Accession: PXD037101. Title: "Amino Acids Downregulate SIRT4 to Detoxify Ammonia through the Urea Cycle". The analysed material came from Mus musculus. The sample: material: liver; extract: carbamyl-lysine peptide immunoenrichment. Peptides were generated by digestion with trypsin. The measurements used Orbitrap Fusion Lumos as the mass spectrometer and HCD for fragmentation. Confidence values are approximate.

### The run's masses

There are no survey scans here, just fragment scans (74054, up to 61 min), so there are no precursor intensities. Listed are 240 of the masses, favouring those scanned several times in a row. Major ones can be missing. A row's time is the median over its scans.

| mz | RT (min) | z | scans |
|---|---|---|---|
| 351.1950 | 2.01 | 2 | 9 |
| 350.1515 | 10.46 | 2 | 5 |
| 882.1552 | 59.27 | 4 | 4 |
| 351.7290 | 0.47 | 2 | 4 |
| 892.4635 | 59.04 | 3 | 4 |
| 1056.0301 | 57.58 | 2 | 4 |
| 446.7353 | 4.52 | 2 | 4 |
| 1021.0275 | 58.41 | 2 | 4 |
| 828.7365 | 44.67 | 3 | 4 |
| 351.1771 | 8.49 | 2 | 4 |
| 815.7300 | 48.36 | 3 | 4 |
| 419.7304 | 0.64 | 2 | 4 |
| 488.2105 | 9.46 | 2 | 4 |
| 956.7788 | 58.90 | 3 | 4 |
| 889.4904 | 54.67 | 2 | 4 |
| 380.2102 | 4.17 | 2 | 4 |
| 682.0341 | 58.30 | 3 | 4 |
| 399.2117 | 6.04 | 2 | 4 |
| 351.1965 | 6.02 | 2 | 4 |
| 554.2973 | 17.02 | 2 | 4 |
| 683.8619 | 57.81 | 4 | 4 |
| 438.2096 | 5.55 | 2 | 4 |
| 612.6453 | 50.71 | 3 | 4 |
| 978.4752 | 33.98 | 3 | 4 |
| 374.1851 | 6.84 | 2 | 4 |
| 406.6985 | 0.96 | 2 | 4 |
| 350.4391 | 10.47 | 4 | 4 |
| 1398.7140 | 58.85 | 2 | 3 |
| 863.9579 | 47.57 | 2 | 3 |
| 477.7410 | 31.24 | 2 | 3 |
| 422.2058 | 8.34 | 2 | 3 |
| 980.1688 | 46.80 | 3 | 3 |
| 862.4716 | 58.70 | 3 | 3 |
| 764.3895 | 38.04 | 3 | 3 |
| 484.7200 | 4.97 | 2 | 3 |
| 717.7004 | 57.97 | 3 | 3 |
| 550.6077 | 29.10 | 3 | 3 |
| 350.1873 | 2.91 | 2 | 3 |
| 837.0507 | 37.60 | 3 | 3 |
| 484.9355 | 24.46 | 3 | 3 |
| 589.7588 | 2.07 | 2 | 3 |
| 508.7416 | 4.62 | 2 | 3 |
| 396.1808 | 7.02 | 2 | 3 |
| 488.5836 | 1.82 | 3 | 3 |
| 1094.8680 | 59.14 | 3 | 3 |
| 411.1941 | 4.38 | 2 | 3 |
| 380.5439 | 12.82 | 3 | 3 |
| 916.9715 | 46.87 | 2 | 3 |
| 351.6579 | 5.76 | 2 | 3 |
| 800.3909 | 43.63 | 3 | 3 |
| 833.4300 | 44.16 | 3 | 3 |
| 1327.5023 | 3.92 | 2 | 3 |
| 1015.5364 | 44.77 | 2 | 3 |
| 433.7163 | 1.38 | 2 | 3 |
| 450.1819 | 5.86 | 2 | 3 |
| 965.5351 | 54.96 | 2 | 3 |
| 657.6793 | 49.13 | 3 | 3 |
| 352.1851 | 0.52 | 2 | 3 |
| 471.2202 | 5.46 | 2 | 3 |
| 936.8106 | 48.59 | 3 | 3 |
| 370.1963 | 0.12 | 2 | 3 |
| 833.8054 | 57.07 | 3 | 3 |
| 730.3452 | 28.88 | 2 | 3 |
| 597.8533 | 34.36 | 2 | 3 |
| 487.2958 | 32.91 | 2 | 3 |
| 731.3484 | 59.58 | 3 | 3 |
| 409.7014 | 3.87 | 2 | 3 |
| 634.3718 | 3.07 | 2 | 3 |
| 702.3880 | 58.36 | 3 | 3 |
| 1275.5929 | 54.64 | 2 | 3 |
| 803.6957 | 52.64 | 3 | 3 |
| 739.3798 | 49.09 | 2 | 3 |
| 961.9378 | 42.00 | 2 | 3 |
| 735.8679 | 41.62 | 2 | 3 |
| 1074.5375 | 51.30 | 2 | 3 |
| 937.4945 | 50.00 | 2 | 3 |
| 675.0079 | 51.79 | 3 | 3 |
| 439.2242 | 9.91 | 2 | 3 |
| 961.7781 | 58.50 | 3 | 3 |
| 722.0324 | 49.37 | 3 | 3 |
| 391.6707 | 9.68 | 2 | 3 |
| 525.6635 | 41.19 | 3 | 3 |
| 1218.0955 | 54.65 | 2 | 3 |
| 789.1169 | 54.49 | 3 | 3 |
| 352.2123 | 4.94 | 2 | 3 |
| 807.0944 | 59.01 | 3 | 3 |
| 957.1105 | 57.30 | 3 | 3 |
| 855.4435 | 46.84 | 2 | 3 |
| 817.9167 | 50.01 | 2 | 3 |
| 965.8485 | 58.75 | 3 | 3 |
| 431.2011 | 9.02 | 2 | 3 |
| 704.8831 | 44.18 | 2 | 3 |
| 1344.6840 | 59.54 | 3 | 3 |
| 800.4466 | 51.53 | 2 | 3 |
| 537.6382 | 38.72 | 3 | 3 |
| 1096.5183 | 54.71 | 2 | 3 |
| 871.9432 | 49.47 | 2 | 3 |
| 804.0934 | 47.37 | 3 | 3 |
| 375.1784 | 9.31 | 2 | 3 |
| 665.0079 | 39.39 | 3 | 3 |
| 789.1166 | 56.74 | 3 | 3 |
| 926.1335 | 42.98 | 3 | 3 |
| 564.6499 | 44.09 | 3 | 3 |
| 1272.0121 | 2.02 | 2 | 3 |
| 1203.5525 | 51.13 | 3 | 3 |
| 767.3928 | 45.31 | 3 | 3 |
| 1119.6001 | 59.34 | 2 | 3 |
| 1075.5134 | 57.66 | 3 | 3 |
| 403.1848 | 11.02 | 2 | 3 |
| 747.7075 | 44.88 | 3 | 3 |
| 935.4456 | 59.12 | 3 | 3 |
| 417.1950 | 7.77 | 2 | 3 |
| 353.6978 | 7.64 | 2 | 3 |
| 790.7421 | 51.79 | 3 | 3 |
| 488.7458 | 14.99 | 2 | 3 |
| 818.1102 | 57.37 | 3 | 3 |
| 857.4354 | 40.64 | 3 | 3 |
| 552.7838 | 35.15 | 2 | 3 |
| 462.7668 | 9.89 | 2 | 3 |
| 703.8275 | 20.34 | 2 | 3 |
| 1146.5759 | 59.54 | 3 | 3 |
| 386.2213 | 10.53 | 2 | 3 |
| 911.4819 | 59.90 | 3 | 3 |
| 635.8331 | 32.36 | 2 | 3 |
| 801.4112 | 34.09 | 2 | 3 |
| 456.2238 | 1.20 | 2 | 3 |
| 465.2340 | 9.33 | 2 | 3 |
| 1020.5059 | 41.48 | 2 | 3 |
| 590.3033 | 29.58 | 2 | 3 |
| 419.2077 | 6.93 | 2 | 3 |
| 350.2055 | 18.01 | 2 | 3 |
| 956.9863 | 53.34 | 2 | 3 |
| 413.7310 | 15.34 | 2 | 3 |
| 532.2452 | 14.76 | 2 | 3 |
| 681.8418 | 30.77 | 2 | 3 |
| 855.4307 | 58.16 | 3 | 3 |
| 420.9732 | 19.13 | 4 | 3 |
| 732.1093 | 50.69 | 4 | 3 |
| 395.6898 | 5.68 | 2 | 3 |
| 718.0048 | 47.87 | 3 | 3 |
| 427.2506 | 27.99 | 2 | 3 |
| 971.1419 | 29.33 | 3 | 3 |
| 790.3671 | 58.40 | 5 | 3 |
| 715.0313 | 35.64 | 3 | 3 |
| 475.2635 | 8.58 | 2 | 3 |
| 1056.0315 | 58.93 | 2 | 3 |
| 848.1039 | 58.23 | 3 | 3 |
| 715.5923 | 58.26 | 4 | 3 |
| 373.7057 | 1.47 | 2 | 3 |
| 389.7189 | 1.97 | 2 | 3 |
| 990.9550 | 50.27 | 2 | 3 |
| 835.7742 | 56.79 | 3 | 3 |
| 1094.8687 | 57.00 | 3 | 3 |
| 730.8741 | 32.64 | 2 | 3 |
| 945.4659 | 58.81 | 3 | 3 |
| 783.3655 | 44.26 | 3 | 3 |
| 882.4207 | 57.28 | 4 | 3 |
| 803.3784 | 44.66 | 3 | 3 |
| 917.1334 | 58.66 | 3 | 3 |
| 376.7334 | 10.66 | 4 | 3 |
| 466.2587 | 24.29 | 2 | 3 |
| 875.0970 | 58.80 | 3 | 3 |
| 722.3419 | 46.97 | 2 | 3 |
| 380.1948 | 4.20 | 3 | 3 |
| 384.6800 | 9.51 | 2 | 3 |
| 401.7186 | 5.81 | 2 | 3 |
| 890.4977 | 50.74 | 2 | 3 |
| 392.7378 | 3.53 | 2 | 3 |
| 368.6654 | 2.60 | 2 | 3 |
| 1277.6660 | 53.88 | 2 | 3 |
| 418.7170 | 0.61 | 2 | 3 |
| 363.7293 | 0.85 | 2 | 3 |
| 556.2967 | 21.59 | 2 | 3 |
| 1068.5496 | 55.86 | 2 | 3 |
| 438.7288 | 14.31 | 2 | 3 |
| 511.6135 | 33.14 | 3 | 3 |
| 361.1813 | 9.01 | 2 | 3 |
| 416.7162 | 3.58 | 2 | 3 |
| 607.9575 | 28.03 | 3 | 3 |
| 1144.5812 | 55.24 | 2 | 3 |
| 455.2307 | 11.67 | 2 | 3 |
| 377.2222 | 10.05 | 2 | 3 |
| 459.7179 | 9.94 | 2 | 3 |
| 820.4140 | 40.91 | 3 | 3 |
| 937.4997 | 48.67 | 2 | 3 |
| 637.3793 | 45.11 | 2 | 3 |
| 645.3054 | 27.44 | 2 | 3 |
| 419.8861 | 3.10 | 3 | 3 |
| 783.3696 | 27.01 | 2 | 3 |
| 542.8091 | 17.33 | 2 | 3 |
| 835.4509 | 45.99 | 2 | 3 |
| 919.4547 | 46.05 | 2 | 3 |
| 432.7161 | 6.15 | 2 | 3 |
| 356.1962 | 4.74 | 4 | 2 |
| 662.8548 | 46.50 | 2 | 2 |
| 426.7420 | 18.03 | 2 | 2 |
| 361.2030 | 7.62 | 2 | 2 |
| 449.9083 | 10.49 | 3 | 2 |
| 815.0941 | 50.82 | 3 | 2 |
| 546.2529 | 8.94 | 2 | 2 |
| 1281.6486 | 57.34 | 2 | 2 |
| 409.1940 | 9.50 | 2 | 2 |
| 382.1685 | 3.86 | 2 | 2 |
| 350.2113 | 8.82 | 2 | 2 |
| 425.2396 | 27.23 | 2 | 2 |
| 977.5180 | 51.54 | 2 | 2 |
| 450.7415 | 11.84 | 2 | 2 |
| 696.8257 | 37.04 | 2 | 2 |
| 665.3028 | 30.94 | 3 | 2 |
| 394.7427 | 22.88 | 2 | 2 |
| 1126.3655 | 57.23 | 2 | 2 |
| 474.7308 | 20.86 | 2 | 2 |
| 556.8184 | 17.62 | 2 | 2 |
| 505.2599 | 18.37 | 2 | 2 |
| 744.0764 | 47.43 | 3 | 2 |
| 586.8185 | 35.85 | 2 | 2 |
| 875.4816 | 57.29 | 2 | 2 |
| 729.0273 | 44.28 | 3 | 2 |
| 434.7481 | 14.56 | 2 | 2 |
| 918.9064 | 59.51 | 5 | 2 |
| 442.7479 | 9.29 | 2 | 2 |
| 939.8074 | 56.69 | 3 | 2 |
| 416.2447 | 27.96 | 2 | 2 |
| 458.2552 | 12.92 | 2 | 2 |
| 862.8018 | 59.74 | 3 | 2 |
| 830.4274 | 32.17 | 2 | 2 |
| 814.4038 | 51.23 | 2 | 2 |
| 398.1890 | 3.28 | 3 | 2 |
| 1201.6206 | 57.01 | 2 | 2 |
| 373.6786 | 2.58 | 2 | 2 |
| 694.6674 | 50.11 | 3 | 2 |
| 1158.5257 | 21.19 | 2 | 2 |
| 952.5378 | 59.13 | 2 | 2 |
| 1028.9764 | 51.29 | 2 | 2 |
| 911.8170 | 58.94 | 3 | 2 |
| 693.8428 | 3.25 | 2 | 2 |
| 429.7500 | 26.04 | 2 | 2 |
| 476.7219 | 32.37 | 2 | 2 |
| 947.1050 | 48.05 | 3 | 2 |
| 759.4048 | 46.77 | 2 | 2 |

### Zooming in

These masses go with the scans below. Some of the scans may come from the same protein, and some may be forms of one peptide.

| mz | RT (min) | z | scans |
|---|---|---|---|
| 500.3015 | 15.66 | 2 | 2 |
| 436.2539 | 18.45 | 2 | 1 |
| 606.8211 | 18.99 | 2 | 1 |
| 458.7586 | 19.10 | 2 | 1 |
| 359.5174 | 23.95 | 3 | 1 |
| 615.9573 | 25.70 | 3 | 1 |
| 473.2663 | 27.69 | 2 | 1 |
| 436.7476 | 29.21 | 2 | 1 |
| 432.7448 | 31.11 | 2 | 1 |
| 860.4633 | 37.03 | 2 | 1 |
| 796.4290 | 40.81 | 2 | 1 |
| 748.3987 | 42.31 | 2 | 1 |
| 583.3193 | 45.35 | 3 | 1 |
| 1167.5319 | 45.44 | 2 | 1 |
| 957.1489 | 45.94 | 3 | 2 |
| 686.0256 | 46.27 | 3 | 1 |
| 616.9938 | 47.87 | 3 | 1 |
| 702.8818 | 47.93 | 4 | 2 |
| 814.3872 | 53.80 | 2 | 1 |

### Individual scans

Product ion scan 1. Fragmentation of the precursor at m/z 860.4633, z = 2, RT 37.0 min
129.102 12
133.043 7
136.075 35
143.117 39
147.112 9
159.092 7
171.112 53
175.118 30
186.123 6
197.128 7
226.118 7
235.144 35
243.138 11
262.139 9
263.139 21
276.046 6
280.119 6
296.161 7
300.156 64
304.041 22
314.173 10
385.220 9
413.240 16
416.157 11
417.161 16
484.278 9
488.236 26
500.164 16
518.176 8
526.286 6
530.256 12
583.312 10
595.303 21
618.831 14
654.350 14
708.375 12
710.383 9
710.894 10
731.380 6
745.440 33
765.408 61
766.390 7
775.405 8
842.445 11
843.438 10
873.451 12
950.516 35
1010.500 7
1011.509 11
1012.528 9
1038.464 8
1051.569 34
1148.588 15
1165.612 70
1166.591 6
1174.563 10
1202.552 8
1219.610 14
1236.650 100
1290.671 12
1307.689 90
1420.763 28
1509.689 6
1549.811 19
Suggested sequence: AVELAANTK(cam)GIC(cam)FIR
Confidence in the match: probable
Peak identities:
129.102 12 unassigned
133.043 7 immonium C(cam)
136.075 35 unassigned
143.117 39 a2
147.112 9 unassigned
159.092 7 unassigned
171.112 53 b2
175.118 30 y1
186.123 6 unassigned
197.128 7 unassigned
226.118 7 unassigned
235.144 35 unassigned
243.138 11 unassigned
262.139 9 unassigned
263.139 21 unassigned
276.046 6 unassigned
280.119 6 unassigned
296.161 7 unassigned
300.156 64 b3
304.041 22 unassigned
314.173 10 unassigned
385.220 9 unassigned
413.240 16 b4
416.157 11 unassigned
417.161 16 unassigned
484.278 9 b5
488.236 26 unassigned
500.164 16 unassigned
518.176 8 unassigned
526.286 6 y8²⁺
530.256 12 unassigned
583.312 10 y9²⁺
595.303 21 y4
618.831 14 y10²⁺
654.350 14 y11²⁺
708.375 12 y5
710.383 9 unassigned
710.894 10 y12²⁺
731.380 6 unassigned
745.440 33 unassigned
765.408 61 y6
766.390 7 unassigned
775.405 8 y13²⁺
842.445 11 unassigned
843.438 10 unassigned
873.451 12 unassigned
950.516 35 y7
1010.500 7 unassigned
1011.509 11 unassigned
1012.528 9 b10
1038.464 8 unassigned
1051.569 34 y8
1148.588 15 y9-NH3
1165.612 70 y9
1166.591 6 unassigned
1174.563 10 unassigned
1202.552 8 unassigned
1219.610 14 y10-NH3
1236.650 100 y10
1290.671 12 y11-NH3
1307.689 90 y11
1420.763 28 y12
1509.689 6 unassigned
1549.811 19 y13

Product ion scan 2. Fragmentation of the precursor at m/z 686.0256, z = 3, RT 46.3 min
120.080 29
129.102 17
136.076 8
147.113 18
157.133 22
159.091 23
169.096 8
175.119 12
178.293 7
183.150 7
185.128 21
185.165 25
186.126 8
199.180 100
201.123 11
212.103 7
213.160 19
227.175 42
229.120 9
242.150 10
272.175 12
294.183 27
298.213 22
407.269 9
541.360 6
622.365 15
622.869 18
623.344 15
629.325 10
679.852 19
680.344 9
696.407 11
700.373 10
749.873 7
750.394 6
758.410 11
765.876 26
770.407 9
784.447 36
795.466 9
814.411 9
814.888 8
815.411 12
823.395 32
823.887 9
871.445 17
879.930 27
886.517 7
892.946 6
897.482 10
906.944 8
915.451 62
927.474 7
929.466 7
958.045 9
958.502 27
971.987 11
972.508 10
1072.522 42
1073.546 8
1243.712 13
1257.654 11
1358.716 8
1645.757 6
Suggested sequence: IIALDGDTK(cam)NSTFSELFK
Confidence in the match: probable
Peak identities:
120.080 29 immonium F
129.102 17 y1-H2O
136.076 8 unassigned
147.113 18 y1
157.133 22 int IA-CO
159.091 23 unassigned
169.096 8 unassigned
175.119 12 unassigned
178.293 7 unassigned
183.150 7 unassigned
185.128 21 int IA
185.165 25 unassigned
186.126 8 unassigned
199.180 100 a2
201.123 11 int LD-CO
212.103 7 unassigned
213.160 19 unassigned
227.175 42 b2
229.120 9 int LD
242.150 10 unassigned
272.175 12 unassigned
294.183 27 y2
298.213 22 b3
407.269 9 y3
541.360 6 unassigned
622.365 15 unassigned
622.869 18 unassigned
623.344 15 y5
629.325 10 y10²⁺
679.852 19 y11²⁺
680.344 9 parent-NH3³⁺
696.407 11 unassigned
700.373 10 unassigned
749.873 7 unassigned
750.394 6 unassigned
758.410 11 unassigned
765.876 26 y13²⁺
770.407 9 y6
784.447 36 unassigned
795.466 9 unassigned
814.411 9 unassigned
814.888 8 y14-NH3²⁺
815.411 12 unassigned
823.395 32 y14²⁺
823.887 9 unassigned
871.445 17 y7
879.930 27 y15²⁺
886.517 7 unassigned
892.946 6 unassigned
897.482 10 unassigned
906.944 8 y16-NH3²⁺
915.451 62 y16²⁺
927.474 7 unassigned
929.466 7 unassigned
958.045 9 unassigned
958.502 27 y8
971.987 11 y17²⁺
972.508 10 unassigned
1072.522 42 y9
1073.546 8 unassigned
1243.712 13 unassigned
1257.654 11 y10
1358.716 8 y11
1645.757 6 y14

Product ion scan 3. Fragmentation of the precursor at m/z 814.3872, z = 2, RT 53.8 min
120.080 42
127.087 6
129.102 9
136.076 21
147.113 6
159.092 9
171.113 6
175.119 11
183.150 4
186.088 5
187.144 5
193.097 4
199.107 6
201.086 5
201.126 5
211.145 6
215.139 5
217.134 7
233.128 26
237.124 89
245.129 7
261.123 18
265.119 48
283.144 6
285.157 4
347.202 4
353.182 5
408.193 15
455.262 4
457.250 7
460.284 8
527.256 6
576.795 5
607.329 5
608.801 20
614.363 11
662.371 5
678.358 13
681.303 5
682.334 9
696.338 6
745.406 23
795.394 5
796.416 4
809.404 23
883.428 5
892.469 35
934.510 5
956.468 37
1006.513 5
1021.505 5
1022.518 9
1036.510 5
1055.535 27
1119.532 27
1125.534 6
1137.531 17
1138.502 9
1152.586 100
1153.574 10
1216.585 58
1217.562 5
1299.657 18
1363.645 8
Suggested sequence: TYFPYFMAM(ox)LTAR
Confidence in the match: confident
Peak identities:
120.080 42 immonium F
127.087 6 unassigned
129.102 9 unassigned
136.076 21 immonium Y
147.113 6 unassigned
159.092 9 unassigned
171.113 6 unassigned
175.119 11 y1
183.150 4 unassigned
186.088 5 unassigned
187.144 5 int LT-CO
193.097 4 unassigned
199.107 6 unassigned
201.086 5 unassigned
201.126 5 unassigned
211.145 6 unassigned
215.139 5 int LT
217.134 7 int FP-CO
233.128 26 int PY-CO
237.124 89 a2
245.129 7 int FP
261.123 18 int PY
265.119 48 b2
283.144 6 unassigned
285.157 4 unassigned
347.202 4 y3
353.182 5 unassigned
408.193 15 int YFP
455.262 4 unassigned
457.250 7 unassigned
460.284 8 y4
527.256 6 unassigned
576.795 5 y10-CH4SO²⁺
607.329 5 y5
608.801 20 y10²⁺
614.363 11 y6-CH4SO
662.371 5 unassigned
678.358 13 y6
681.303 5 unassigned
682.334 9 y11²⁺
696.338 6 unassigned
745.406 23 y7-CH4SO
795.394 5 unassigned
796.416 4 unassigned
809.404 23 y7
883.428 5 unassigned
892.469 35 y8-CH4SO
934.510 5 unassigned
956.468 37 y8
1006.513 5 unassigned
1021.505 5 unassigned
1022.518 9 unassigned
1036.510 5 unassigned
1055.535 27 y9-CH4SO
1119.532 27 y9
1125.534 6 unassigned
1137.531 17 unassigned
1138.502 9 unassigned
1152.586 100 y10-CH4SO
1153.574 10 unassigned
1216.585 58 y10
1217.562 5 b10-CH4SO
1299.657 18 y11-CH4SO
1363.645 8 y11

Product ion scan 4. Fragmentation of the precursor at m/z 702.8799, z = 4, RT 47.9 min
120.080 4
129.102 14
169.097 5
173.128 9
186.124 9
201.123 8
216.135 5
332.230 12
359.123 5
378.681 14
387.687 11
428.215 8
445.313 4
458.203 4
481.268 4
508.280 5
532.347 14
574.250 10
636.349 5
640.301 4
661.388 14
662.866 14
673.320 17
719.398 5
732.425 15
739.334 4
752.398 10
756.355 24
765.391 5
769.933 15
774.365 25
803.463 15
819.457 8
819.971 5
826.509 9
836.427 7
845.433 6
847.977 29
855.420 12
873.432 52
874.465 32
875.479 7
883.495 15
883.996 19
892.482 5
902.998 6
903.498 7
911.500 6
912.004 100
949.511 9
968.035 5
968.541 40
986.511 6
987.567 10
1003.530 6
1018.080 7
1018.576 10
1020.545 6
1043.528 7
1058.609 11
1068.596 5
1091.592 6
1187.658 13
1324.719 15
Suggested sequence: SKDDQVTVIGAGVTLHEALAAAESLK(cam)K
Confidence in the match: likely
Peak identities:
120.080 4 unassigned
129.102 14 y1-H2O
169.097 5 unassigned
173.128 9 int VT-CO
186.124 9 unassigned
201.123 8 int VT
216.135 5 b2
332.230 12 y2
359.123 5 unassigned
378.681 14 b7-H2O²⁺
387.687 11 b7²⁺
428.215 8 b8-H2O²⁺
445.313 4 y3
458.203 4 unassigned
481.268 4 unassigned
508.280 5 unassigned
532.347 14 y4
574.250 10 b5
636.349 5 unassigned
640.301 4 unassigned
661.388 14 y5
662.866 14 y12²⁺
673.320 17 b6
719.398 5 y13²⁺
732.425 15 y6
739.334 4 unassigned
752.398 10 unassigned
756.355 24 b7-H2O
765.391 5 unassigned
769.933 15 y14²⁺
774.365 25 b7
803.463 15 y7
819.457 8 y15²⁺
819.971 5 unassigned
826.509 9 unassigned
836.427 7 unassigned
845.433 6 a8
847.977 29 y16²⁺
855.420 12 b8-H2O
873.432 52 b8
874.465 32 unassigned
875.479 7 unassigned
883.495 15 y17²⁺
883.996 19 y17²⁺ isotope
892.482 5 unassigned
902.998 6 y18-H2O²⁺
903.498 7 y18-NH3²⁺
911.500 6 unassigned
912.004 100 y18²⁺
949.511 9 unassigned
968.035 5 unassigned
968.541 40 y19²⁺
986.511 6 b9
987.567 10 y9
1003.530 6 b20²⁺
1018.080 7 y20²⁺
1018.576 10 y20²⁺ isotope
1020.545 6 unassigned
1043.528 7 b10
1058.609 11 y10
1068.596 5 y21²⁺
1091.592 6 unassigned
1187.658 13 y11
1324.719 15 y12

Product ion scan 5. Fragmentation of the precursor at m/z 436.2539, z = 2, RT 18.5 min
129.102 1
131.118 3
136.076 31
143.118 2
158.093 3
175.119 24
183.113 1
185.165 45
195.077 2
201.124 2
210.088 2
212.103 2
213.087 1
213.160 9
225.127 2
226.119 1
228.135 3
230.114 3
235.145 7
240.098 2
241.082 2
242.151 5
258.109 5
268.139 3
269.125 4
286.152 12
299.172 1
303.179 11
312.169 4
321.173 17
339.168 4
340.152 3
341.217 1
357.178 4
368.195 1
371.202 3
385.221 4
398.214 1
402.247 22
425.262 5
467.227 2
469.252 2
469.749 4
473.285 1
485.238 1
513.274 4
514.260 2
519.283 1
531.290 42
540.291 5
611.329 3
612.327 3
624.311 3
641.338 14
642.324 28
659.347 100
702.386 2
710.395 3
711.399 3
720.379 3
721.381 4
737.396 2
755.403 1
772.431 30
Suggested sequence: VLQEVQR
Confidence in the match: confident
Peak identities:
129.102 1 unassigned
131.118 3 unassigned
136.076 31 unassigned
143.118 2 unassigned
158.093 3 y1-NH3
175.119 24 y1
183.113 1 unassigned
185.165 45 a2
195.077 2 unassigned
201.124 2 unassigned
210.088 2 unassigned
212.103 2 unassigned
213.087 1 unassigned
213.160 9 b2
225.127 2 unassigned
226.119 1 unassigned
228.135 3 int VQ
230.114 3 int QE-CO
235.145 7 unassigned
240.098 2 int QE-H2O
241.082 2 unassigned
242.151 5 int LQ
258.109 5 int QE
268.139 3 unassigned
269.125 4 unassigned
286.152 12 y2-NH3
299.172 1 unassigned
303.179 11 y2
312.169 4 unassigned
321.173 17 y5-H2O²⁺
339.168 4 int QEV-H2O
340.152 3 unassigned
341.217 1 b3
357.178 4 int QEV
368.195 1 unassigned
371.202 3 unassigned
385.221 4 y3-NH3
398.214 1 unassigned
402.247 22 y3
425.262 5 unassigned
467.227 2 unassigned
469.252 2 unassigned
469.749 4 unassigned
473.285 1 unassigned
485.238 1 int QEVQ
513.274 4 y4-H2O
514.260 2 y4-NH3
519.283 1 unassigned
531.290 42 y4
540.291 5 unassigned
611.329 3 unassigned
612.327 3 unassigned
624.311 3 unassigned
641.338 14 y5-H2O
642.324 28 y5-NH3
659.347 100 y5
702.386 2 unassigned
710.395 3 unassigned
711.399 3 unassigned
720.379 3 unassigned
721.381 4 unassigned
737.396 2 unassigned
755.403 1 y6-NH3
772.431 30 y6

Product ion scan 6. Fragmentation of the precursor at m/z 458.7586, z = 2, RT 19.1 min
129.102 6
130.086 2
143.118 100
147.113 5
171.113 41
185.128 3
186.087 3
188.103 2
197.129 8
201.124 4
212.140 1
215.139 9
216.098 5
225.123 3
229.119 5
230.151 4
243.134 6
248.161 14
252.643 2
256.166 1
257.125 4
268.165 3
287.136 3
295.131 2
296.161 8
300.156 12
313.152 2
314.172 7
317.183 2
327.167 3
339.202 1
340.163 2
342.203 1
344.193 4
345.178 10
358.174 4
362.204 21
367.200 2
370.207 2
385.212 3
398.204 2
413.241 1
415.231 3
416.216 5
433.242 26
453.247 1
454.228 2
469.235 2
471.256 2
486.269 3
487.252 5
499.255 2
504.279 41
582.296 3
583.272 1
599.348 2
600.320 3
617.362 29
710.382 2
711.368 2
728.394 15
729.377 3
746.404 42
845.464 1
Relative to scan 1, this peptide measures about 803.41 Da lighter. Shared peaks include scan 1's b2, b3 and b4. Shifted by that mass: that scan's y7 to 147.113 (y1 here), y8 to 248.161 (y2 here), y9 to 362.204 (y3 here), y10 to 433.242 (y4 here), y11 to 504.279 (y5 here).
Suggested sequence: AVELAANTK
Confidence in the match: confident
Peak identities:
129.102 6 y1-H2O
130.086 2 y1-NH3
143.118 100 a2
147.113 5 y1
171.113 41 b2
185.128 3 int LA
186.087 3 int AN
188.103 2 int NT-CO
197.129 8 unassigned
201.124 4 int VE-CO
212.140 1 unassigned
215.139 9 int EL-CO
216.098 5 int NT
225.123 3 int EL-H2O
229.119 5 int VE
230.151 4 y2-H2O
243.134 6 int EL
248.161 14 y2
252.643 2 y5²⁺
256.166 1 int LAA
257.125 4 int AAN
268.165 3 unassigned
287.136 3 int ANT
295.131 2 unassigned
296.161 8 int ELA-H2O
300.156 12 b3
313.152 2 unassigned
314.172 7 int ELA
317.183 2 unassigned
327.167 3 unassigned
339.202 1 unassigned
340.163 2 unassigned
342.203 1 int VEL
344.193 4 y3-H2O
345.178 10 y3-NH3
358.174 4 int AANT
362.204 21 y3
367.200 2 unassigned
370.207 2 int LAAN
385.212 3 unassigned
398.204 2 unassigned
413.241 1 b4
415.231 3 y4-H2O
416.216 5 y4-NH3
433.242 26 y4
453.247 1 unassigned
454.228 2 unassigned
469.235 2 unassigned
471.256 2 unassigned
486.269 3 y5-H2O
487.252 5 y5-NH3
499.255 2 unassigned
504.279 41 y5
582.296 3 unassigned
583.272 1 unassigned
599.348 2 y6-H2O
600.320 3 unassigned
617.362 29 y6
710.382 2 unassigned
711.368 2 unassigned
728.394 15 y7-H2O
729.377 3 y7-NH3
746.404 42 y7
845.464 1 unassigned

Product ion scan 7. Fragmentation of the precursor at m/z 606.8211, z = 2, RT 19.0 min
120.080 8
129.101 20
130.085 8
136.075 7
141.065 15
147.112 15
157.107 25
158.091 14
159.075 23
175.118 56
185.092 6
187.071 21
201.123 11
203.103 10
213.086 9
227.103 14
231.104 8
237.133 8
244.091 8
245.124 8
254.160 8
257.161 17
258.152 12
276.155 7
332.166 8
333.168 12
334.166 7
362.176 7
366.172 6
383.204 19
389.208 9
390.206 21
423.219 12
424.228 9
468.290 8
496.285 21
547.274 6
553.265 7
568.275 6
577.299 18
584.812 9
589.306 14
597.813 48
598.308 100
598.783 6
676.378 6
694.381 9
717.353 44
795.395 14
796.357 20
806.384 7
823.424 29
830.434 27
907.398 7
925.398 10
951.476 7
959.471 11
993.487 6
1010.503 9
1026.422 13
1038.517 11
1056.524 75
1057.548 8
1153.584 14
Suggested sequence: RPEIPTEQSR
Confidence in the match: confident
Peak identities:
120.080 8 unassigned
129.101 20 unassigned
130.085 8 unassigned
136.075 7 unassigned
141.065 15 unassigned
147.112 15 unassigned
157.107 25 y1-H2O
158.091 14 y1-NH3
159.075 23 unassigned
175.118 56 y1
185.092 6 unassigned
187.071 21 unassigned
201.123 11 unassigned
203.103 10 unassigned
213.086 9 unassigned
227.103 14 int PE
231.104 8 unassigned
237.133 8 b2-NH3
244.091 8 unassigned
245.124 8 y2-NH3
254.160 8 b2
257.161 17 unassigned
258.152 12 unassigned
276.155 7 unassigned
332.166 8 unassigned
333.168 12 unassigned
334.166 7 unassigned
362.176 7 unassigned
366.172 6 b3-NH3
383.204 19 b3
389.208 9 unassigned
390.206 21 y3
423.219 12 unassigned
424.228 9 unassigned
468.290 8 a4
496.285 21 b4
547.274 6 unassigned
553.265 7 unassigned
568.275 6 unassigned
577.299 18 unassigned
584.812 9 unassigned
589.306 14 unassigned
597.813 48 parent-H2O²⁺
598.308 100 parent-NH3²⁺
598.783 6 unassigned
676.378 6 b6-H2O
694.381 9 b6
717.353 44 y6
795.395 14 unassigned
796.357 20 unassigned
806.384 7 unassigned
823.424 29 b7
830.434 27 y7
907.398 7 unassigned
925.398 10 unassigned
951.476 7 b8
959.471 11 y8
993.487 6 unassigned
1010.503 9 unassigned
1026.422 13 unassigned
1038.517 11 b9
1056.524 75 y9
1057.548 8 unassigned
1153.584 14 unassigned

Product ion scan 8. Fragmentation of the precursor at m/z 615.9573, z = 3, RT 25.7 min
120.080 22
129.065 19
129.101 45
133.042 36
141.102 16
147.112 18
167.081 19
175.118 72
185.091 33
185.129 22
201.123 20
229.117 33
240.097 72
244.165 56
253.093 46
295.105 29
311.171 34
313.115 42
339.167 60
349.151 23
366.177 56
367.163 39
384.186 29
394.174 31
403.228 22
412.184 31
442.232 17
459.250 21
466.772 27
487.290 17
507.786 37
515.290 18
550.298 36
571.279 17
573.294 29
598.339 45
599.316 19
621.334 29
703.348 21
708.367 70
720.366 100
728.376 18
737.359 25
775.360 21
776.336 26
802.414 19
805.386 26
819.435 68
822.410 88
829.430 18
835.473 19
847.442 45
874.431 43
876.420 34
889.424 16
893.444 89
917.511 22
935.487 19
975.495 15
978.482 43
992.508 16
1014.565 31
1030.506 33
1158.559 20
Suggested sequence: ETC(cam)PSLQGVHNTSYPR
Confidence in the match: probable
Peak identities:
120.080 22 unassigned
129.065 19 unassigned
129.101 45 unassigned
133.042 36 immonium C(cam)
141.102 16 unassigned
147.112 18 unassigned
167.081 19 unassigned
175.118 72 y1
185.091 33 unassigned
185.129 22 unassigned
201.123 20 unassigned
229.117 33 unassigned
240.097 72 unassigned
244.165 56 unassigned
253.093 46 unassigned
295.105 29 unassigned
311.171 34 unassigned
313.115 42 unassigned
339.167 60 unassigned
349.151 23 unassigned
366.177 56 unassigned
367.163 39 unassigned
384.186 29 unassigned
394.174 31 unassigned
403.228 22 unassigned
412.184 31 unassigned
442.232 17 unassigned
459.250 21 unassigned
466.772 27 unassigned
487.290 17 unassigned
507.786 37 unassigned
515.290 18 unassigned
550.298 36 unassigned
571.279 17 y10-NH3²⁺
573.294 29 unassigned
598.339 45 unassigned
599.316 19 unassigned
621.334 29 unassigned
703.348 21 unassigned
708.367 70 unassigned
720.366 100 unassigned
728.376 18 y13²⁺
737.359 25 y6
775.360 21 unassigned
776.336 26 unassigned
802.414 19 unassigned
805.386 26 unassigned
819.435 68 unassigned
822.410 88 unassigned
829.430 18 unassigned
835.473 19 unassigned
847.442 45 unassigned
874.431 43 y7
876.420 34 unassigned
889.424 16 unassigned
893.444 89 unassigned
917.511 22 unassigned
935.487 19 unassigned
975.495 15 unassigned
978.482 43 unassigned
992.508 16 unassigned
1014.565 31 unassigned
1030.506 33 y9
1158.559 20 y10

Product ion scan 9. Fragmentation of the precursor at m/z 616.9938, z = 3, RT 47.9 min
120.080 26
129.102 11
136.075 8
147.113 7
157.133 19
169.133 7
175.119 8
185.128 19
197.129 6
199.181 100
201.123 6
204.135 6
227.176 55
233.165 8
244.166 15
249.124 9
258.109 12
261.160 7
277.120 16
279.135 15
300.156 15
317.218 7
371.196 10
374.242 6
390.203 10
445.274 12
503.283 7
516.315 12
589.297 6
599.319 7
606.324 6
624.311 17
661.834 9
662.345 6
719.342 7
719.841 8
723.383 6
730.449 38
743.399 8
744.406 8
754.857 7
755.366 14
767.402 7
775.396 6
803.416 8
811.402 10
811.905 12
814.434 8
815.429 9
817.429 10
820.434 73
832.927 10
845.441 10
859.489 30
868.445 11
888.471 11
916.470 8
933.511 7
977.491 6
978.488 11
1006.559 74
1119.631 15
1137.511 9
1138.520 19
Suggested sequence: LAMQEVMILPVGASSFR
Confidence in the match: likely
Peak identities:
120.080 26 immonium F
129.102 11 unassigned
136.075 8 unassigned
147.113 7 unassigned
157.133 19 a2
169.133 7 unassigned
175.119 8 y1
185.128 19 b2
197.129 6 unassigned
199.181 100 unassigned
201.123 6 unassigned
204.135 6 unassigned
227.176 55 unassigned
233.165 8 unassigned
244.166 15 unassigned
249.124 9 unassigned
258.109 12 unassigned
261.160 7 unassigned
277.120 16 unassigned
279.135 15 unassigned
300.156 15 unassigned
317.218 7 unassigned
371.196 10 unassigned
374.242 6 unassigned
390.203 10 unassigned
445.274 12 unassigned
503.283 7 unassigned
516.315 12 unassigned
589.297 6 unassigned
599.319 7 unassigned
606.324 6 unassigned
624.311 17 y6
661.834 9 unassigned
662.345 6 unassigned
719.342 7 unassigned
719.841 8 unassigned
723.383 6 y7
730.449 38 unassigned
743.399 8 unassigned
744.406 8 unassigned
754.857 7 unassigned
755.366 14 unassigned
767.402 7 y14²⁺
775.396 6 unassigned
803.416 8 y8-NH3
811.402 10 unassigned
811.905 12 unassigned
814.434 8 unassigned
815.429 9 unassigned
817.429 10 unassigned
820.434 73 y8
832.927 10 y15²⁺
845.441 10 unassigned
859.489 30 unassigned
868.445 11 y16²⁺
888.471 11 a8
916.470 8 b8
933.511 7 y9
977.491 6 unassigned
978.488 11 unassigned
1006.559 74 unassigned
1119.631 15 unassigned
1137.511 9 unassigned
1138.520 19 unassigned

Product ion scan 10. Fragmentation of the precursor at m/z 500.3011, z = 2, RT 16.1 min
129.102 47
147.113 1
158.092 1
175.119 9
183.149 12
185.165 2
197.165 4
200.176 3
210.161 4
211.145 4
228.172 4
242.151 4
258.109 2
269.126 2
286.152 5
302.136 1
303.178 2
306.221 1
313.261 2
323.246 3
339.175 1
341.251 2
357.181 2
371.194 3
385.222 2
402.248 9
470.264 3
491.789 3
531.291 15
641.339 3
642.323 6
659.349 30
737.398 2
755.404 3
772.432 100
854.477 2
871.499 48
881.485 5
Relative to scan 5, this peptide measures about 128.09 Da heavier. Shared peaks include scan 5's y1, y2, y3, y4, y5 and y6. Moved by the same mass: scan 5's b2 to 341.251 (b3 here).
Suggested sequence: KVLQEVQR
Confidence in the match: confident
Peak identities:
129.102 47 unassigned
147.113 1 unassigned
158.092 1 y1-NH3
175.119 9 y1
183.149 12 unassigned
185.165 2 unassigned
197.165 4 unassigned
200.176 3 a2
210.161 4 b2-H2O
211.145 4 b2-NH3
228.172 4 b2
242.151 4 int LQ
258.109 2 int QE
269.126 2 unassigned
286.152 5 y2-NH3
302.136 1 unassigned
303.178 2 y2
306.221 1 unassigned
313.261 2 a3
323.246 3 b3-H2O
339.175 1 unassigned
341.251 2 b3
357.181 2 int QEV
371.194 3 int LQE
385.222 2 y3-NH3
402.248 9 y3
470.264 3 int VLQE
491.789 3 parent-NH3²⁺
531.291 15 y4
641.339 3 y5-H2O
642.323 6 y5-NH3
659.349 30 y5
737.398 2 unassigned
755.404 3 y6-NH3
772.432 100 y6
854.477 2 y7-NH3
871.499 48 y7
881.485 5 unassigned

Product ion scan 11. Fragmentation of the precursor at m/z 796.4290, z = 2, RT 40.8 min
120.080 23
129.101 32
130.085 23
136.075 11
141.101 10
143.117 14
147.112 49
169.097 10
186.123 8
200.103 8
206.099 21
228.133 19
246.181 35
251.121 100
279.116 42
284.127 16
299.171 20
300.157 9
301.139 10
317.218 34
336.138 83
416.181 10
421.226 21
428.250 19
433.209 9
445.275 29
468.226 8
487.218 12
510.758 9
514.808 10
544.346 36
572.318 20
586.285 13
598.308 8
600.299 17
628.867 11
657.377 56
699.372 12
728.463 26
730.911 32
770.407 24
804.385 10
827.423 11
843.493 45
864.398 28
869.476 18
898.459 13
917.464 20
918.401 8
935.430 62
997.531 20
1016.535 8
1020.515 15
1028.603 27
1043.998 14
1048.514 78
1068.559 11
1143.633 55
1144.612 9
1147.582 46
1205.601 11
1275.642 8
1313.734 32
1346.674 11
Suggested sequence: MFGIDK(cam)DAIVQAVK
Confidence in the match: probable
Peak identities:
120.080 23 immonium F
129.101 32 y1-H2O
130.085 23 y1-NH3
136.075 11 unassigned
141.101 10 unassigned
143.117 14 unassigned
147.112 49 y1
169.097 10 unassigned
186.123 8 unassigned
200.103 8 int QA
206.099 21 unassigned
228.133 19 int VQ
246.181 35 y2
251.121 100 a2
279.116 42 b2
284.127 16 unassigned
299.171 20 int VQA
300.157 9 int DAI
301.139 10 unassigned
317.218 34 y3
336.138 83 b3
416.181 10 int DK(cam)D
421.226 21 unassigned
428.250 19 y4-NH3
433.209 9 int FGID
445.275 29 y4
468.226 8 b8²⁺
487.218 12 int DK(cam)DA
510.758 9 unassigned
514.808 10 y9²⁺
544.346 36 y5
572.318 20 y10²⁺
586.285 13 unassigned
598.308 8 unassigned
600.299 17 unassigned
628.867 11 y11²⁺
657.377 56 y12²⁺
699.372 12 unassigned
728.463 26 y7
730.911 32 y13²⁺
770.407 24 unassigned
804.385 10 unassigned
827.423 11 unassigned
843.493 45 y8
864.398 28 b7
869.476 18 unassigned
898.459 13 unassigned
917.464 20 unassigned
918.401 8 b8-NH3
935.430 62 b8
997.531 20 unassigned
1016.535 8 unassigned
1020.515 15 a9
1028.603 27 y9
1043.998 14 unassigned
1048.514 78 b9
1068.559 11 unassigned
1143.633 55 y10
1144.612 9 unassigned
1147.582 46 b10
1205.601 11 unassigned
1275.642 8 b11
1313.734 32 y12
1346.674 11 b12

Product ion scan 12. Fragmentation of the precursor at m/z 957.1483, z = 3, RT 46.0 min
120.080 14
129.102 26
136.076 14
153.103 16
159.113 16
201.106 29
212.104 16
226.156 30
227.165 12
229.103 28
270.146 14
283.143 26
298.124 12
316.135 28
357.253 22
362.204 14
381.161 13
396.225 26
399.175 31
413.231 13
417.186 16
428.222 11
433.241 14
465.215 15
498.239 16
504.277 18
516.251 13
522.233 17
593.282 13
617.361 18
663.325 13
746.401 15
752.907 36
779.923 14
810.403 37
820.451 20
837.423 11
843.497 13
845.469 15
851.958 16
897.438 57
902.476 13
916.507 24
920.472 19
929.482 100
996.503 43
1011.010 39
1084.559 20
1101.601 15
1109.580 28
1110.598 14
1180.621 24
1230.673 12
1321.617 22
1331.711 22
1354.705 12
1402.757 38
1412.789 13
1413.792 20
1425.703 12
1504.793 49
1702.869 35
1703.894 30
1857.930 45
Against scan 6, this peptide measures about 1952.92 Da heavier. The peaks in common include scan 6's y3, y4, y5, y6 and y7.
Suggested sequence: SVPMSTVFYPSDGVATEK(cam)AVELAANTK
Confidence in the match: likely
Peak identities:
120.080 14 immonium F
129.102 26 y1-H2O
136.076 14 immonium Y
153.103 16 unassigned
159.113 16 a2
201.106 29 unassigned
212.104 16 unassigned
226.156 30 unassigned
227.165 12 unassigned
229.103 28 unassigned
270.146 14 unassigned
283.143 26 unassigned
298.124 12 unassigned
316.135 28 unassigned
357.253 22 unassigned
362.204 14 y3
381.161 13 unassigned
396.225 26 unassigned
399.175 31 unassigned
413.231 13 unassigned
417.186 16 unassigned
428.222 11 unassigned
433.241 14 y4
465.215 15 unassigned
498.239 16 unassigned
504.277 18 y5
516.251 13 int PMSTV
522.233 17 unassigned
593.282 13 unassigned
617.361 18 y6
663.325 13 unassigned
746.401 15 y7
752.907 36 unassigned
779.923 14 y15²⁺
810.403 37 unassigned
820.451 20 unassigned
837.423 11 y16²⁺
843.497 13 unassigned
845.469 15 y8
851.958 16 unassigned
897.438 57 unassigned
902.476 13 unassigned
916.507 24 y9
920.472 19 y18-H2O²⁺
929.482 100 y18²⁺
996.503 43 unassigned
1011.010 39 y19²⁺
1084.559 20 y20²⁺
1101.601 15 unassigned
1109.580 28 unassigned
1110.598 14 unassigned
1180.621 24 unassigned
1230.673 12 y11
1321.617 22 unassigned
1331.711 22 y12
1354.705 12 unassigned
1402.757 38 y13
1412.789 13 unassigned
1413.792 20 unassigned
1425.703 12 unassigned
1504.793 49 unassigned
1702.869 35 unassigned
1703.894 30 unassigned
1857.930 45 y18

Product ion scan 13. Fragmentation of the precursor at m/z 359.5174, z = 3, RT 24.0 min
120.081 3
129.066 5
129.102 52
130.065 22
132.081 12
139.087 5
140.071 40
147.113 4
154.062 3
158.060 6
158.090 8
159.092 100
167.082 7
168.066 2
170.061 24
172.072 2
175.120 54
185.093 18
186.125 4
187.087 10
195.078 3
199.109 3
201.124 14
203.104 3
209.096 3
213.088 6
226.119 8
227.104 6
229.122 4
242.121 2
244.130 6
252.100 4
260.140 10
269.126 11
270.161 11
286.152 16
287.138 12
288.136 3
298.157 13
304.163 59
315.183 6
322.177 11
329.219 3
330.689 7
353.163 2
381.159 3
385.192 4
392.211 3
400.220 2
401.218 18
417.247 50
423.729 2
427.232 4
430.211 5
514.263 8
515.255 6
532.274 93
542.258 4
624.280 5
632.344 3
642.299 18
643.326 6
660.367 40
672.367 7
Suggested sequence: ETWKDIER
Confidence in the match: confident
Peak identities:
120.081 3 unassigned
129.066 5 unassigned
129.102 52 unassigned
130.065 22 unassigned
132.081 12 unassigned
139.087 5 unassigned
140.071 40 unassigned
147.113 4 unassigned
154.062 3 unassigned
158.060 6 unassigned
158.090 8 y1-NH3
159.092 100 immonium W
167.082 7 unassigned
168.066 2 unassigned
170.061 24 unassigned
172.072 2 unassigned
175.120 54 y1
185.093 18 unassigned
186.125 4 unassigned
187.087 10 unassigned
195.078 3 unassigned
199.109 3 unassigned
201.124 14 unassigned
203.104 3 a2
209.096 3 unassigned
213.088 6 b2-H2O
226.119 8 unassigned
227.104 6 unassigned
229.122 4 unassigned
242.121 2 unassigned
244.130 6 int KD
252.100 4 unassigned
260.140 10 int TW-CO
269.126 11 unassigned
270.161 11 unassigned
286.152 16 y2-H2O
287.138 12 y2-NH3
288.136 3 int TW
298.157 13 unassigned
304.163 59 y2
315.183 6 int WK
322.177 11 y5-NH3²⁺
329.219 3 unassigned
330.689 7 y5²⁺
353.163 2 unassigned
381.159 3 unassigned
385.192 4 unassigned
392.211 3 unassigned
400.220 2 y3-NH3
401.218 18 unassigned
417.247 50 y3
423.729 2 y6²⁺
427.232 4 unassigned
430.211 5 int WKD
514.263 8 y4-H2O
515.255 6 unassigned
532.274 93 y4
542.258 4 unassigned
624.280 5 unassigned
632.344 3 unassigned
642.299 18 unassigned
643.326 6 unassigned
660.367 40 y5
672.367 7 unassigned

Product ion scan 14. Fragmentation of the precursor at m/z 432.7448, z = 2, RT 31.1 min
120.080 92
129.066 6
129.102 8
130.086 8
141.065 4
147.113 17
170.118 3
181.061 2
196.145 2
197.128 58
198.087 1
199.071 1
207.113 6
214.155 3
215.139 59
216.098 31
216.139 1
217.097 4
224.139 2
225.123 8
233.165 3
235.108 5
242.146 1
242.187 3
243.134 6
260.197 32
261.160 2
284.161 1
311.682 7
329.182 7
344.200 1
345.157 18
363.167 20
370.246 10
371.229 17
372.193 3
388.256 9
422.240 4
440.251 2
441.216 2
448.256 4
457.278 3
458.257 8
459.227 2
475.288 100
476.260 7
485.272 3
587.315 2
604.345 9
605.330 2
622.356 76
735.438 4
Suggested sequence: ELFSQIK
Confidence in the match: confident
Peak identities:
120.080 92 immonium F
129.066 6 unassigned
129.102 8 y1-H2O
130.086 8 y1-NH3
141.065 4 unassigned
147.113 17 y1
170.118 3 unassigned
181.061 2 unassigned
196.145 2 unassigned
197.128 58 unassigned
198.087 1 int SQ-H2O
199.071 1 unassigned
207.113 6 int FS-CO
214.155 3 unassigned
215.139 59 a2
216.098 31 int SQ
216.139 1 unassigned
217.097 4 int FS-H2O
224.139 2 unassigned
225.123 8 b2-H2O
233.165 3 int LF-CO
235.108 5 int FS
242.146 1 unassigned
242.187 3 y2-H2O
243.134 6 b2
260.197 32 y2
261.160 2 int LF
284.161 1 unassigned
311.682 7 y5²⁺
329.182 7 int SQI
344.200 1 unassigned
345.157 18 int FSQ-H2O
363.167 20 int FSQ
370.246 10 y3-H2O
371.229 17 y3-NH3
372.193 3 b3-H2O
388.256 9 y3
422.240 4 unassigned
440.251 2 unassigned
441.216 2 unassigned
448.256 4 unassigned
457.278 3 y4-H2O
458.257 8 y4-NH3
459.227 2 b4-H2O
475.288 100 y4
476.260 7 unassigned
485.272 3 unassigned
587.315 2 unassigned
604.345 9 y5-H2O
605.330 2 y5-NH3
622.356 76 y5
735.438 4 y6

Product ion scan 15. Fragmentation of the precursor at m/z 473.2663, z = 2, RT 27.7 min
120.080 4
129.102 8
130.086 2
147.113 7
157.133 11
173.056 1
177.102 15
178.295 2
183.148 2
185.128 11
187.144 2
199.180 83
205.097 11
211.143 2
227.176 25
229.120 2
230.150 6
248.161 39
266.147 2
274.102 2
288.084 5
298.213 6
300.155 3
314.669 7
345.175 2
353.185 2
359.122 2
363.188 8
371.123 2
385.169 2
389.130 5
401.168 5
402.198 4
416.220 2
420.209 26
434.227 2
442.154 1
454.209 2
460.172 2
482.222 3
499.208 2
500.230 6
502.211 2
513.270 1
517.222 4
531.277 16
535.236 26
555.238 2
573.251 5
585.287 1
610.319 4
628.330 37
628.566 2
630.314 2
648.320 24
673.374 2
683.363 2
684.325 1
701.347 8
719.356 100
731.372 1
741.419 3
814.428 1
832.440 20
Relative to scan 2, the neutral mass is about 1110.54 Da lighter. Recurring here: that scan's b2, b3 and y1.
Suggested sequence: IIALDGDTK
Confidence in the match: confident
Peak identities:
120.080 4 unassigned
129.102 8 y1-H2O
130.086 2 y1-NH3
147.113 7 y1
157.133 11 int IA-CO
173.056 1 int DG
177.102 15 unassigned
178.295 2 unassigned
183.148 2 unassigned
185.128 11 int IA
187.144 2 unassigned
199.180 83 a2
205.097 11 unassigned
211.143 2 unassigned
227.176 25 b2
229.120 2 int LD
230.150 6 y2-H2O
248.161 39 y2
266.147 2 unassigned
274.102 2 int GDT
288.084 5 int DGD
298.213 6 b3
300.155 3 int ALD
314.669 7 unassigned
345.175 2 y3-H2O
353.185 2 unassigned
359.122 2 unassigned
363.188 8 y3
371.123 2 unassigned
385.169 2 unassigned
389.130 5 int DGDT
401.168 5 int LDGD
402.198 4 y4-H2O
416.220 2 unassigned
420.209 26 y4
434.227 2 unassigned
442.154 1 unassigned
454.209 2 unassigned
460.172 2 unassigned
482.222 3 unassigned
499.208 2 unassigned
500.230 6 unassigned
502.211 2 unassigned
513.270 1 unassigned
517.222 4 y5-H2O
531.277 16 unassigned
535.236 26 y5
555.238 2 unassigned
573.251 5 unassigned
585.287 1 unassigned
610.319 4 unassigned
628.330 37 unassigned
628.566 2 unassigned
630.314 2 y6-H2O
648.320 24 y6
673.374 2 unassigned
683.363 2 unassigned
684.325 1 unassigned
701.347 8 y7-H2O
719.356 100 y7
731.372 1 unassigned
741.419 3 unassigned
814.428 1 y8-H2O
832.440 20 y8
Likely co-fragmented peptide: GFLPPASEK, charge 2, m/z 473.26; its peaks: b2 205.097, y4 434.227, y5 531.277, y6 628.330, y7 741.419

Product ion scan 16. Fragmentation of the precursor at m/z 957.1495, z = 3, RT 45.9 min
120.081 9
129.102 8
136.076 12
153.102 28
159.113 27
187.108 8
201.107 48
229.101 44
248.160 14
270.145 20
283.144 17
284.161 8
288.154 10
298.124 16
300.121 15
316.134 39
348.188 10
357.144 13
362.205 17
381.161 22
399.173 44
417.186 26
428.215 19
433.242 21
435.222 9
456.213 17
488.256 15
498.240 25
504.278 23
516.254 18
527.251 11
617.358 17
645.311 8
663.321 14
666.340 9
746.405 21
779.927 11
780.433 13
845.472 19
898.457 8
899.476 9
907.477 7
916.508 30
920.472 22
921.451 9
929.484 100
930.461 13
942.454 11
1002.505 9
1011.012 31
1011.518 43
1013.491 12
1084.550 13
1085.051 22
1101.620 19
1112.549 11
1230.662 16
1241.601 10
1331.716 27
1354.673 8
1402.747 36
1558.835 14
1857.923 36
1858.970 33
Relative to scan 6, this peptide measures about 1952.92 Da heavier. Recurring here: scan 6's y2, y3, y4, y5, y6 and y7.
Suggested sequence: SVPMSTVFYPSDGVATEK(cam)AVELAANTK
Confidence in the match: probable
Peak identities:
120.081 9 immonium F
129.102 8 y1-H2O
136.076 12 immonium Y
153.102 28 unassigned
159.113 27 a2
187.108 8 b2
201.107 48 int PM-CO
229.101 44 int PM
248.160 14 y2
270.145 20 int STV-H2O
283.144 17 unassigned
284.161 8 b3
288.154 10 int STV
298.124 16 int PMS-H2O
300.121 15 int PSD
316.134 39 int PMS
348.188 10 unassigned
357.144 13 unassigned
362.205 17 y3
381.161 22 unassigned
399.173 44 unassigned
417.186 26 unassigned
428.215 19 unassigned
433.242 21 y4
435.222 9 int STVF
456.213 17 unassigned
488.256 15 unassigned
498.240 25 unassigned
504.278 23 y5
516.254 18 unassigned
527.251 11 unassigned
617.358 17 y6
645.311 8 unassigned
663.321 14 int PMSTVF
666.340 9 unassigned
746.405 21 y7
779.927 11 y15²⁺
780.433 13 y15²⁺ isotope
845.472 19 y8
898.457 8 unassigned
899.476 9 y9-NH3
907.477 7 unassigned
916.508 30 y9
920.472 22 y18-H2O²⁺
921.451 9 unassigned
929.484 100 y18²⁺
930.461 13 unassigned
942.454 11 unassigned
1002.505 9 y19-NH3²⁺
1011.012 31 y19²⁺
1011.518 43 y19²⁺ isotope
1013.491 12 unassigned
1084.550 13 y20²⁺
1085.051 22 y20²⁺ isotope
1101.620 19 y10
1112.549 11 unassigned
1230.662 16 y11
1241.601 10 unassigned
1331.716 27 y12
1354.673 8 unassigned
1402.747 36 y13
1558.835 14 y15
1857.923 36 y18
1858.970 33 unassigned

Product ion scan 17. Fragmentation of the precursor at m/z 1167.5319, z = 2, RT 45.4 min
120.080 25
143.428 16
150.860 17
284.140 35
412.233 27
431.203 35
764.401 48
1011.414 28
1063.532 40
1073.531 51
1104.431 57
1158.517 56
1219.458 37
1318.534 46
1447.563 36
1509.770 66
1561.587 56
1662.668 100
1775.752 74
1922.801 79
Suggested sequence: KPWFLTNEVDEC(cam)ENYFSR
Confidence in the match: probable
Peak identities:
120.080 25 immonium F
143.428 16 unassigned
150.860 17 unassigned
284.140 35 int PW
412.233 27 b3
431.203 35 int PWF
764.401 48 unassigned
1011.414 28 unassigned
1063.532 40 unassigned
1073.531 51 unassigned
1104.431 57 y8
1158.517 56 parent-H2O²⁺
1219.458 37 y9
1318.534 46 y10
1447.563 36 y11
1509.770 66 unassigned
1561.587 56 y12
1662.668 100 y13
1775.752 74 y14
1922.801 79 y15

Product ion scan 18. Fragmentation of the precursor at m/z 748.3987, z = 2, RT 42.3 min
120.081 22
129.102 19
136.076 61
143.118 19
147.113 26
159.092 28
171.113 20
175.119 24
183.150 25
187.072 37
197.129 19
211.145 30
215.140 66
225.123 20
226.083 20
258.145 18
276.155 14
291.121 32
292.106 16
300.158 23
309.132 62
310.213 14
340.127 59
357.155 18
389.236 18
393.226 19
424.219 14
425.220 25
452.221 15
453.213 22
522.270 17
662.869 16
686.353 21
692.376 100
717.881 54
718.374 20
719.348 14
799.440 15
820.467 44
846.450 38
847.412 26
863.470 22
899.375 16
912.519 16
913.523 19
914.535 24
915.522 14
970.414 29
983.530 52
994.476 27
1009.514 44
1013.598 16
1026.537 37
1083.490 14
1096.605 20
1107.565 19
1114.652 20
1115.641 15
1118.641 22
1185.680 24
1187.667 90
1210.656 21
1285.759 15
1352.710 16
Suggested sequence: NGHPDVVQFLLEK
Confidence in the match: confident
Peak identities:
120.081 22 immonium F
129.102 19 y1-H2O
136.076 61 unassigned
143.118 19 unassigned
147.113 26 y1
159.092 28 unassigned
171.113 20 unassigned
175.119 24 unassigned
183.150 25 unassigned
187.072 37 unassigned
197.129 19 unassigned
211.145 30 unassigned
215.140 66 unassigned
225.123 20 unassigned
226.083 20 unassigned
258.145 18 y2-H2O
276.155 14 y2
291.121 32 b3-H2O
292.106 16 b3-NH3
300.158 23 unassigned
309.132 62 b3
310.213 14 unassigned
340.127 59 unassigned
357.155 18 unassigned
389.236 18 y3
393.226 19 unassigned
424.219 14 unassigned
425.220 25 unassigned
452.221 15 unassigned
453.213 22 unassigned
522.270 17 unassigned
662.869 16 y11²⁺
686.353 21 int PDVVQF
692.376 100 unassigned
717.881 54 unassigned
718.374 20 unassigned
719.348 14 b7
799.440 15 unassigned
820.467 44 unassigned
846.450 38 unassigned
847.412 26 b8
863.470 22 unassigned
899.375 16 unassigned
912.519 16 unassigned
913.523 19 unassigned
914.535 24 unassigned
915.522 14 unassigned
970.414 29 unassigned
983.530 52 unassigned
994.476 27 b9
1009.514 44 unassigned
1013.598 16 unassigned
1026.537 37 unassigned
1083.490 14 unassigned
1096.605 20 unassigned
1107.565 19 b10
1114.652 20 unassigned
1115.641 15 unassigned
1118.641 22 unassigned
1185.680 24 unassigned
1187.667 90 y10
1210.656 21 unassigned
1285.759 15 unassigned
1352.710 16 unassigned

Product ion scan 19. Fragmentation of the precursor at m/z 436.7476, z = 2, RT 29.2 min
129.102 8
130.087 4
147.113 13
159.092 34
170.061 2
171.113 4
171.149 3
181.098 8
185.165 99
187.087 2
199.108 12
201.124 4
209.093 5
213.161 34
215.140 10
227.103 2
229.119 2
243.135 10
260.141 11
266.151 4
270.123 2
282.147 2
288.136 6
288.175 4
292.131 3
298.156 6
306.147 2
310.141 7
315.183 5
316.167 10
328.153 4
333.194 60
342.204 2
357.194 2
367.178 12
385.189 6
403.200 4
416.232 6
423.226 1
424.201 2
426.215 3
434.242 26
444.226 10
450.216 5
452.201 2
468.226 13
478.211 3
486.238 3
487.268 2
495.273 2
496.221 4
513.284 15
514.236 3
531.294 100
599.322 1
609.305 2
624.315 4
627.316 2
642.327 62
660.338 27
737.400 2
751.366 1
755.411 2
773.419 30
Suggested sequence: VLEPTWK
Confidence in the match: confident
Peak identities:
129.102 8 y1-H2O
130.087 4 y1-NH3
147.113 13 y1
159.092 34 immonium W
170.061 2 unassigned
171.113 4 int PT-CO
171.149 3 unassigned
181.098 8 int PT-H2O
185.165 99 a2
187.087 2 unassigned
199.108 12 int PT
201.124 4 unassigned
209.093 5 int EP-H2O
213.161 34 b2
215.140 10 int LE-CO
227.103 2 int EP
229.119 2 unassigned
243.135 10 int LE
260.141 11 int TW-CO
266.151 4 y4²⁺
270.123 2 int TW-H2O
282.147 2 unassigned
288.136 6 int TW
288.175 4 unassigned
292.131 3 unassigned
298.156 6 unassigned
306.147 2 unassigned
310.141 7 int EPT-H2O
315.183 5 y2-H2O
316.167 10 y2-NH3
328.153 4 int EPT
333.194 60 y2
342.204 2 b3
357.194 2 unassigned
367.178 12 int PTW-H2O
385.189 6 int PTW
403.200 4 unassigned
416.232 6 y3-H2O
423.226 1 unassigned
424.201 2 unassigned
426.215 3 unassigned
434.242 26 y3
444.226 10 unassigned
450.216 5 unassigned
452.201 2 unassigned
468.226 13 unassigned
478.211 3 unassigned
486.238 3 unassigned
487.268 2 unassigned
495.273 2 unassigned
496.221 4 unassigned
513.284 15 y4-H2O
514.236 3 unassigned
531.294 100 y4
599.322 1 unassigned
609.305 2 unassigned
624.315 4 unassigned
627.316 2 unassigned
642.327 62 y5-H2O
660.338 27 y5
737.400 2 unassigned
751.366 1 unassigned
755.411 2 y6-H2O
773.419 30 y6

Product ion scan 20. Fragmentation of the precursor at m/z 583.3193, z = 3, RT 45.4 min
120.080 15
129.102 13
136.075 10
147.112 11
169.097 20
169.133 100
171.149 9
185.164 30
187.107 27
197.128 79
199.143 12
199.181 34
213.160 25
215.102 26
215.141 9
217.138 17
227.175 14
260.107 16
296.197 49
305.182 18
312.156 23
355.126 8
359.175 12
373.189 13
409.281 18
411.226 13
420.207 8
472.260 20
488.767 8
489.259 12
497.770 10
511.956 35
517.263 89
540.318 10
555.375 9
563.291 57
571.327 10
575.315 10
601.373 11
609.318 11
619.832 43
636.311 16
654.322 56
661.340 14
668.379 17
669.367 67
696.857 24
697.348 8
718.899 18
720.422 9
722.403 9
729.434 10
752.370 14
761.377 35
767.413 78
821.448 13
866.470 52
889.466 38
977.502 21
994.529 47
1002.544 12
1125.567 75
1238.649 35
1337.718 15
Suggested sequence: VDPVVIMQVIHPDGTK
Confidence in the match: confident
Peak identities:
120.080 15 unassigned
129.102 13 y1-H2O
136.075 10 unassigned
147.112 11 y1
169.097 20 unassigned
169.133 100 int PV-CO
171.149 9 int VV-CO
185.164 30 int VI-CO
187.107 27 a2
197.128 79 int PV
199.143 12 int VV
199.181 34 unassigned
213.160 25 int VI
215.102 26 b2
215.141 9 unassigned
217.138 17 unassigned
227.175 14 unassigned
260.107 16 int MQ
296.197 49 int PVV
305.182 18 y3
312.156 23 b3
355.126 8 unassigned
359.175 12 int MQV
373.189 13 int IMQ
409.281 18 int PVVI
411.226 13 b4
420.207 8 y4
472.260 20 int VIMQ
488.767 8 y9-H2O²⁺
489.259 12 y9-NH3²⁺
497.770 10 y9²⁺
511.956 35 y14³⁺
517.263 89 y5
540.318 10 unassigned
555.375 9 unassigned
563.291 57 y10²⁺
571.327 10 unassigned
575.315 10 unassigned
601.373 11 unassigned
609.318 11 unassigned
619.832 43 y11²⁺
636.311 16 y6-H2O
654.322 56 y6
661.340 14 unassigned
668.379 17 int PVVIMQ
669.367 67 y12²⁺
696.857 24 unassigned
697.348 8 unassigned
718.899 18 y13²⁺
720.422 9 unassigned
722.403 9 unassigned
729.434 10 unassigned
752.370 14 unassigned
761.377 35 unassigned
767.413 78 y7
821.448 13 unassigned
866.470 52 y8
889.466 38 unassigned
977.502 21 y9-NH3
994.529 47 y9
1002.544 12 unassigned
1125.567 75 y10
1238.649 35 y11
1337.718 15 y12

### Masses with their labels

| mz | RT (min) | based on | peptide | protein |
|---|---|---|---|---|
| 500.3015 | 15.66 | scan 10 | KVLQEVQR | Tmt1b |
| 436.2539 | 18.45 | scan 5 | VLQEVQR | Tmt1b |
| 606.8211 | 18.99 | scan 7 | RPEIPTEQSR | Emc1 |
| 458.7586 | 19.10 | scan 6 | AVELAANTK | Tkt |
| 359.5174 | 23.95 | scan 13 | ETWKDIER | Tmt1b |
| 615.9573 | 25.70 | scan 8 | ETC(cam)PSLQGVHNTSYPR | Nudt12 |
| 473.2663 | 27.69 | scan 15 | IIALDGDTK | Tkt |
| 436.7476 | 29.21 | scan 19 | VLEPTWK | Tmt1b |
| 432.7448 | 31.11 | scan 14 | ELFSQIK | Tmt1b |
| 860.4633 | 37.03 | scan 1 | AVELAANTK(cam)GIC(cam)FIR | Tkt |
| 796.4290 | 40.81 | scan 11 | MFGIDK(cam)DAIVQAVK | Tkt |
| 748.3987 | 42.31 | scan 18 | NGHPDVVQFLLEK | Nudt12 |
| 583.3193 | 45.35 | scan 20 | VDPVVIMQVIHPDGTK | Nudt12 |
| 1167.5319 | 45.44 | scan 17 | KPWFLTNEVDEC(cam)ENYFSR | Nudt12 |
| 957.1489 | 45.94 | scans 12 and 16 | SVPMSTVFYPSDGVATEK(cam)AVELAANTK | Tkt |
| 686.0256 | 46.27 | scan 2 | IIALDGDTK(cam)NSTFSELFK | Tkt |
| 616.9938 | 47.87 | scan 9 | LAMQEVMILPVGASSFR (uncertain) | - |
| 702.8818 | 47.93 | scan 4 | SKDDQVTVIGAGVTLHEALAAAESLK(cam)K (uncertain) | Tkt, if the peptide is right |
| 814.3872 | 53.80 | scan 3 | TYFPYFMAM(ox)LTAR | Tmt1b |

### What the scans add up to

- Scans 1, 2, 6, 11, 15 and 16: 6 peptides of Transketolase (Tkt, P40142). These scans cover residues 335-352, 439-471 and 604-617 of its 623 residues. Scans 4 and 12 may belong here too.
- Scans 3, 5, 10, 13, 14 and 19: 6 peptides of Thiol S-methyltransferase TMT1B (Tmt1b, Q9DD20). These scans cover residues 34-46, 57-63, 155-162, 190-196 and 207-214 of its 244 residues.
- Scans 8, 17, 18 and 20: 4 peptides of NAD-capped RNA hydrolase NUDT12 (Nudt12, Q9DCN1). These scans cover residues 56-68, 106-123 and 305-336 of its 462 residues.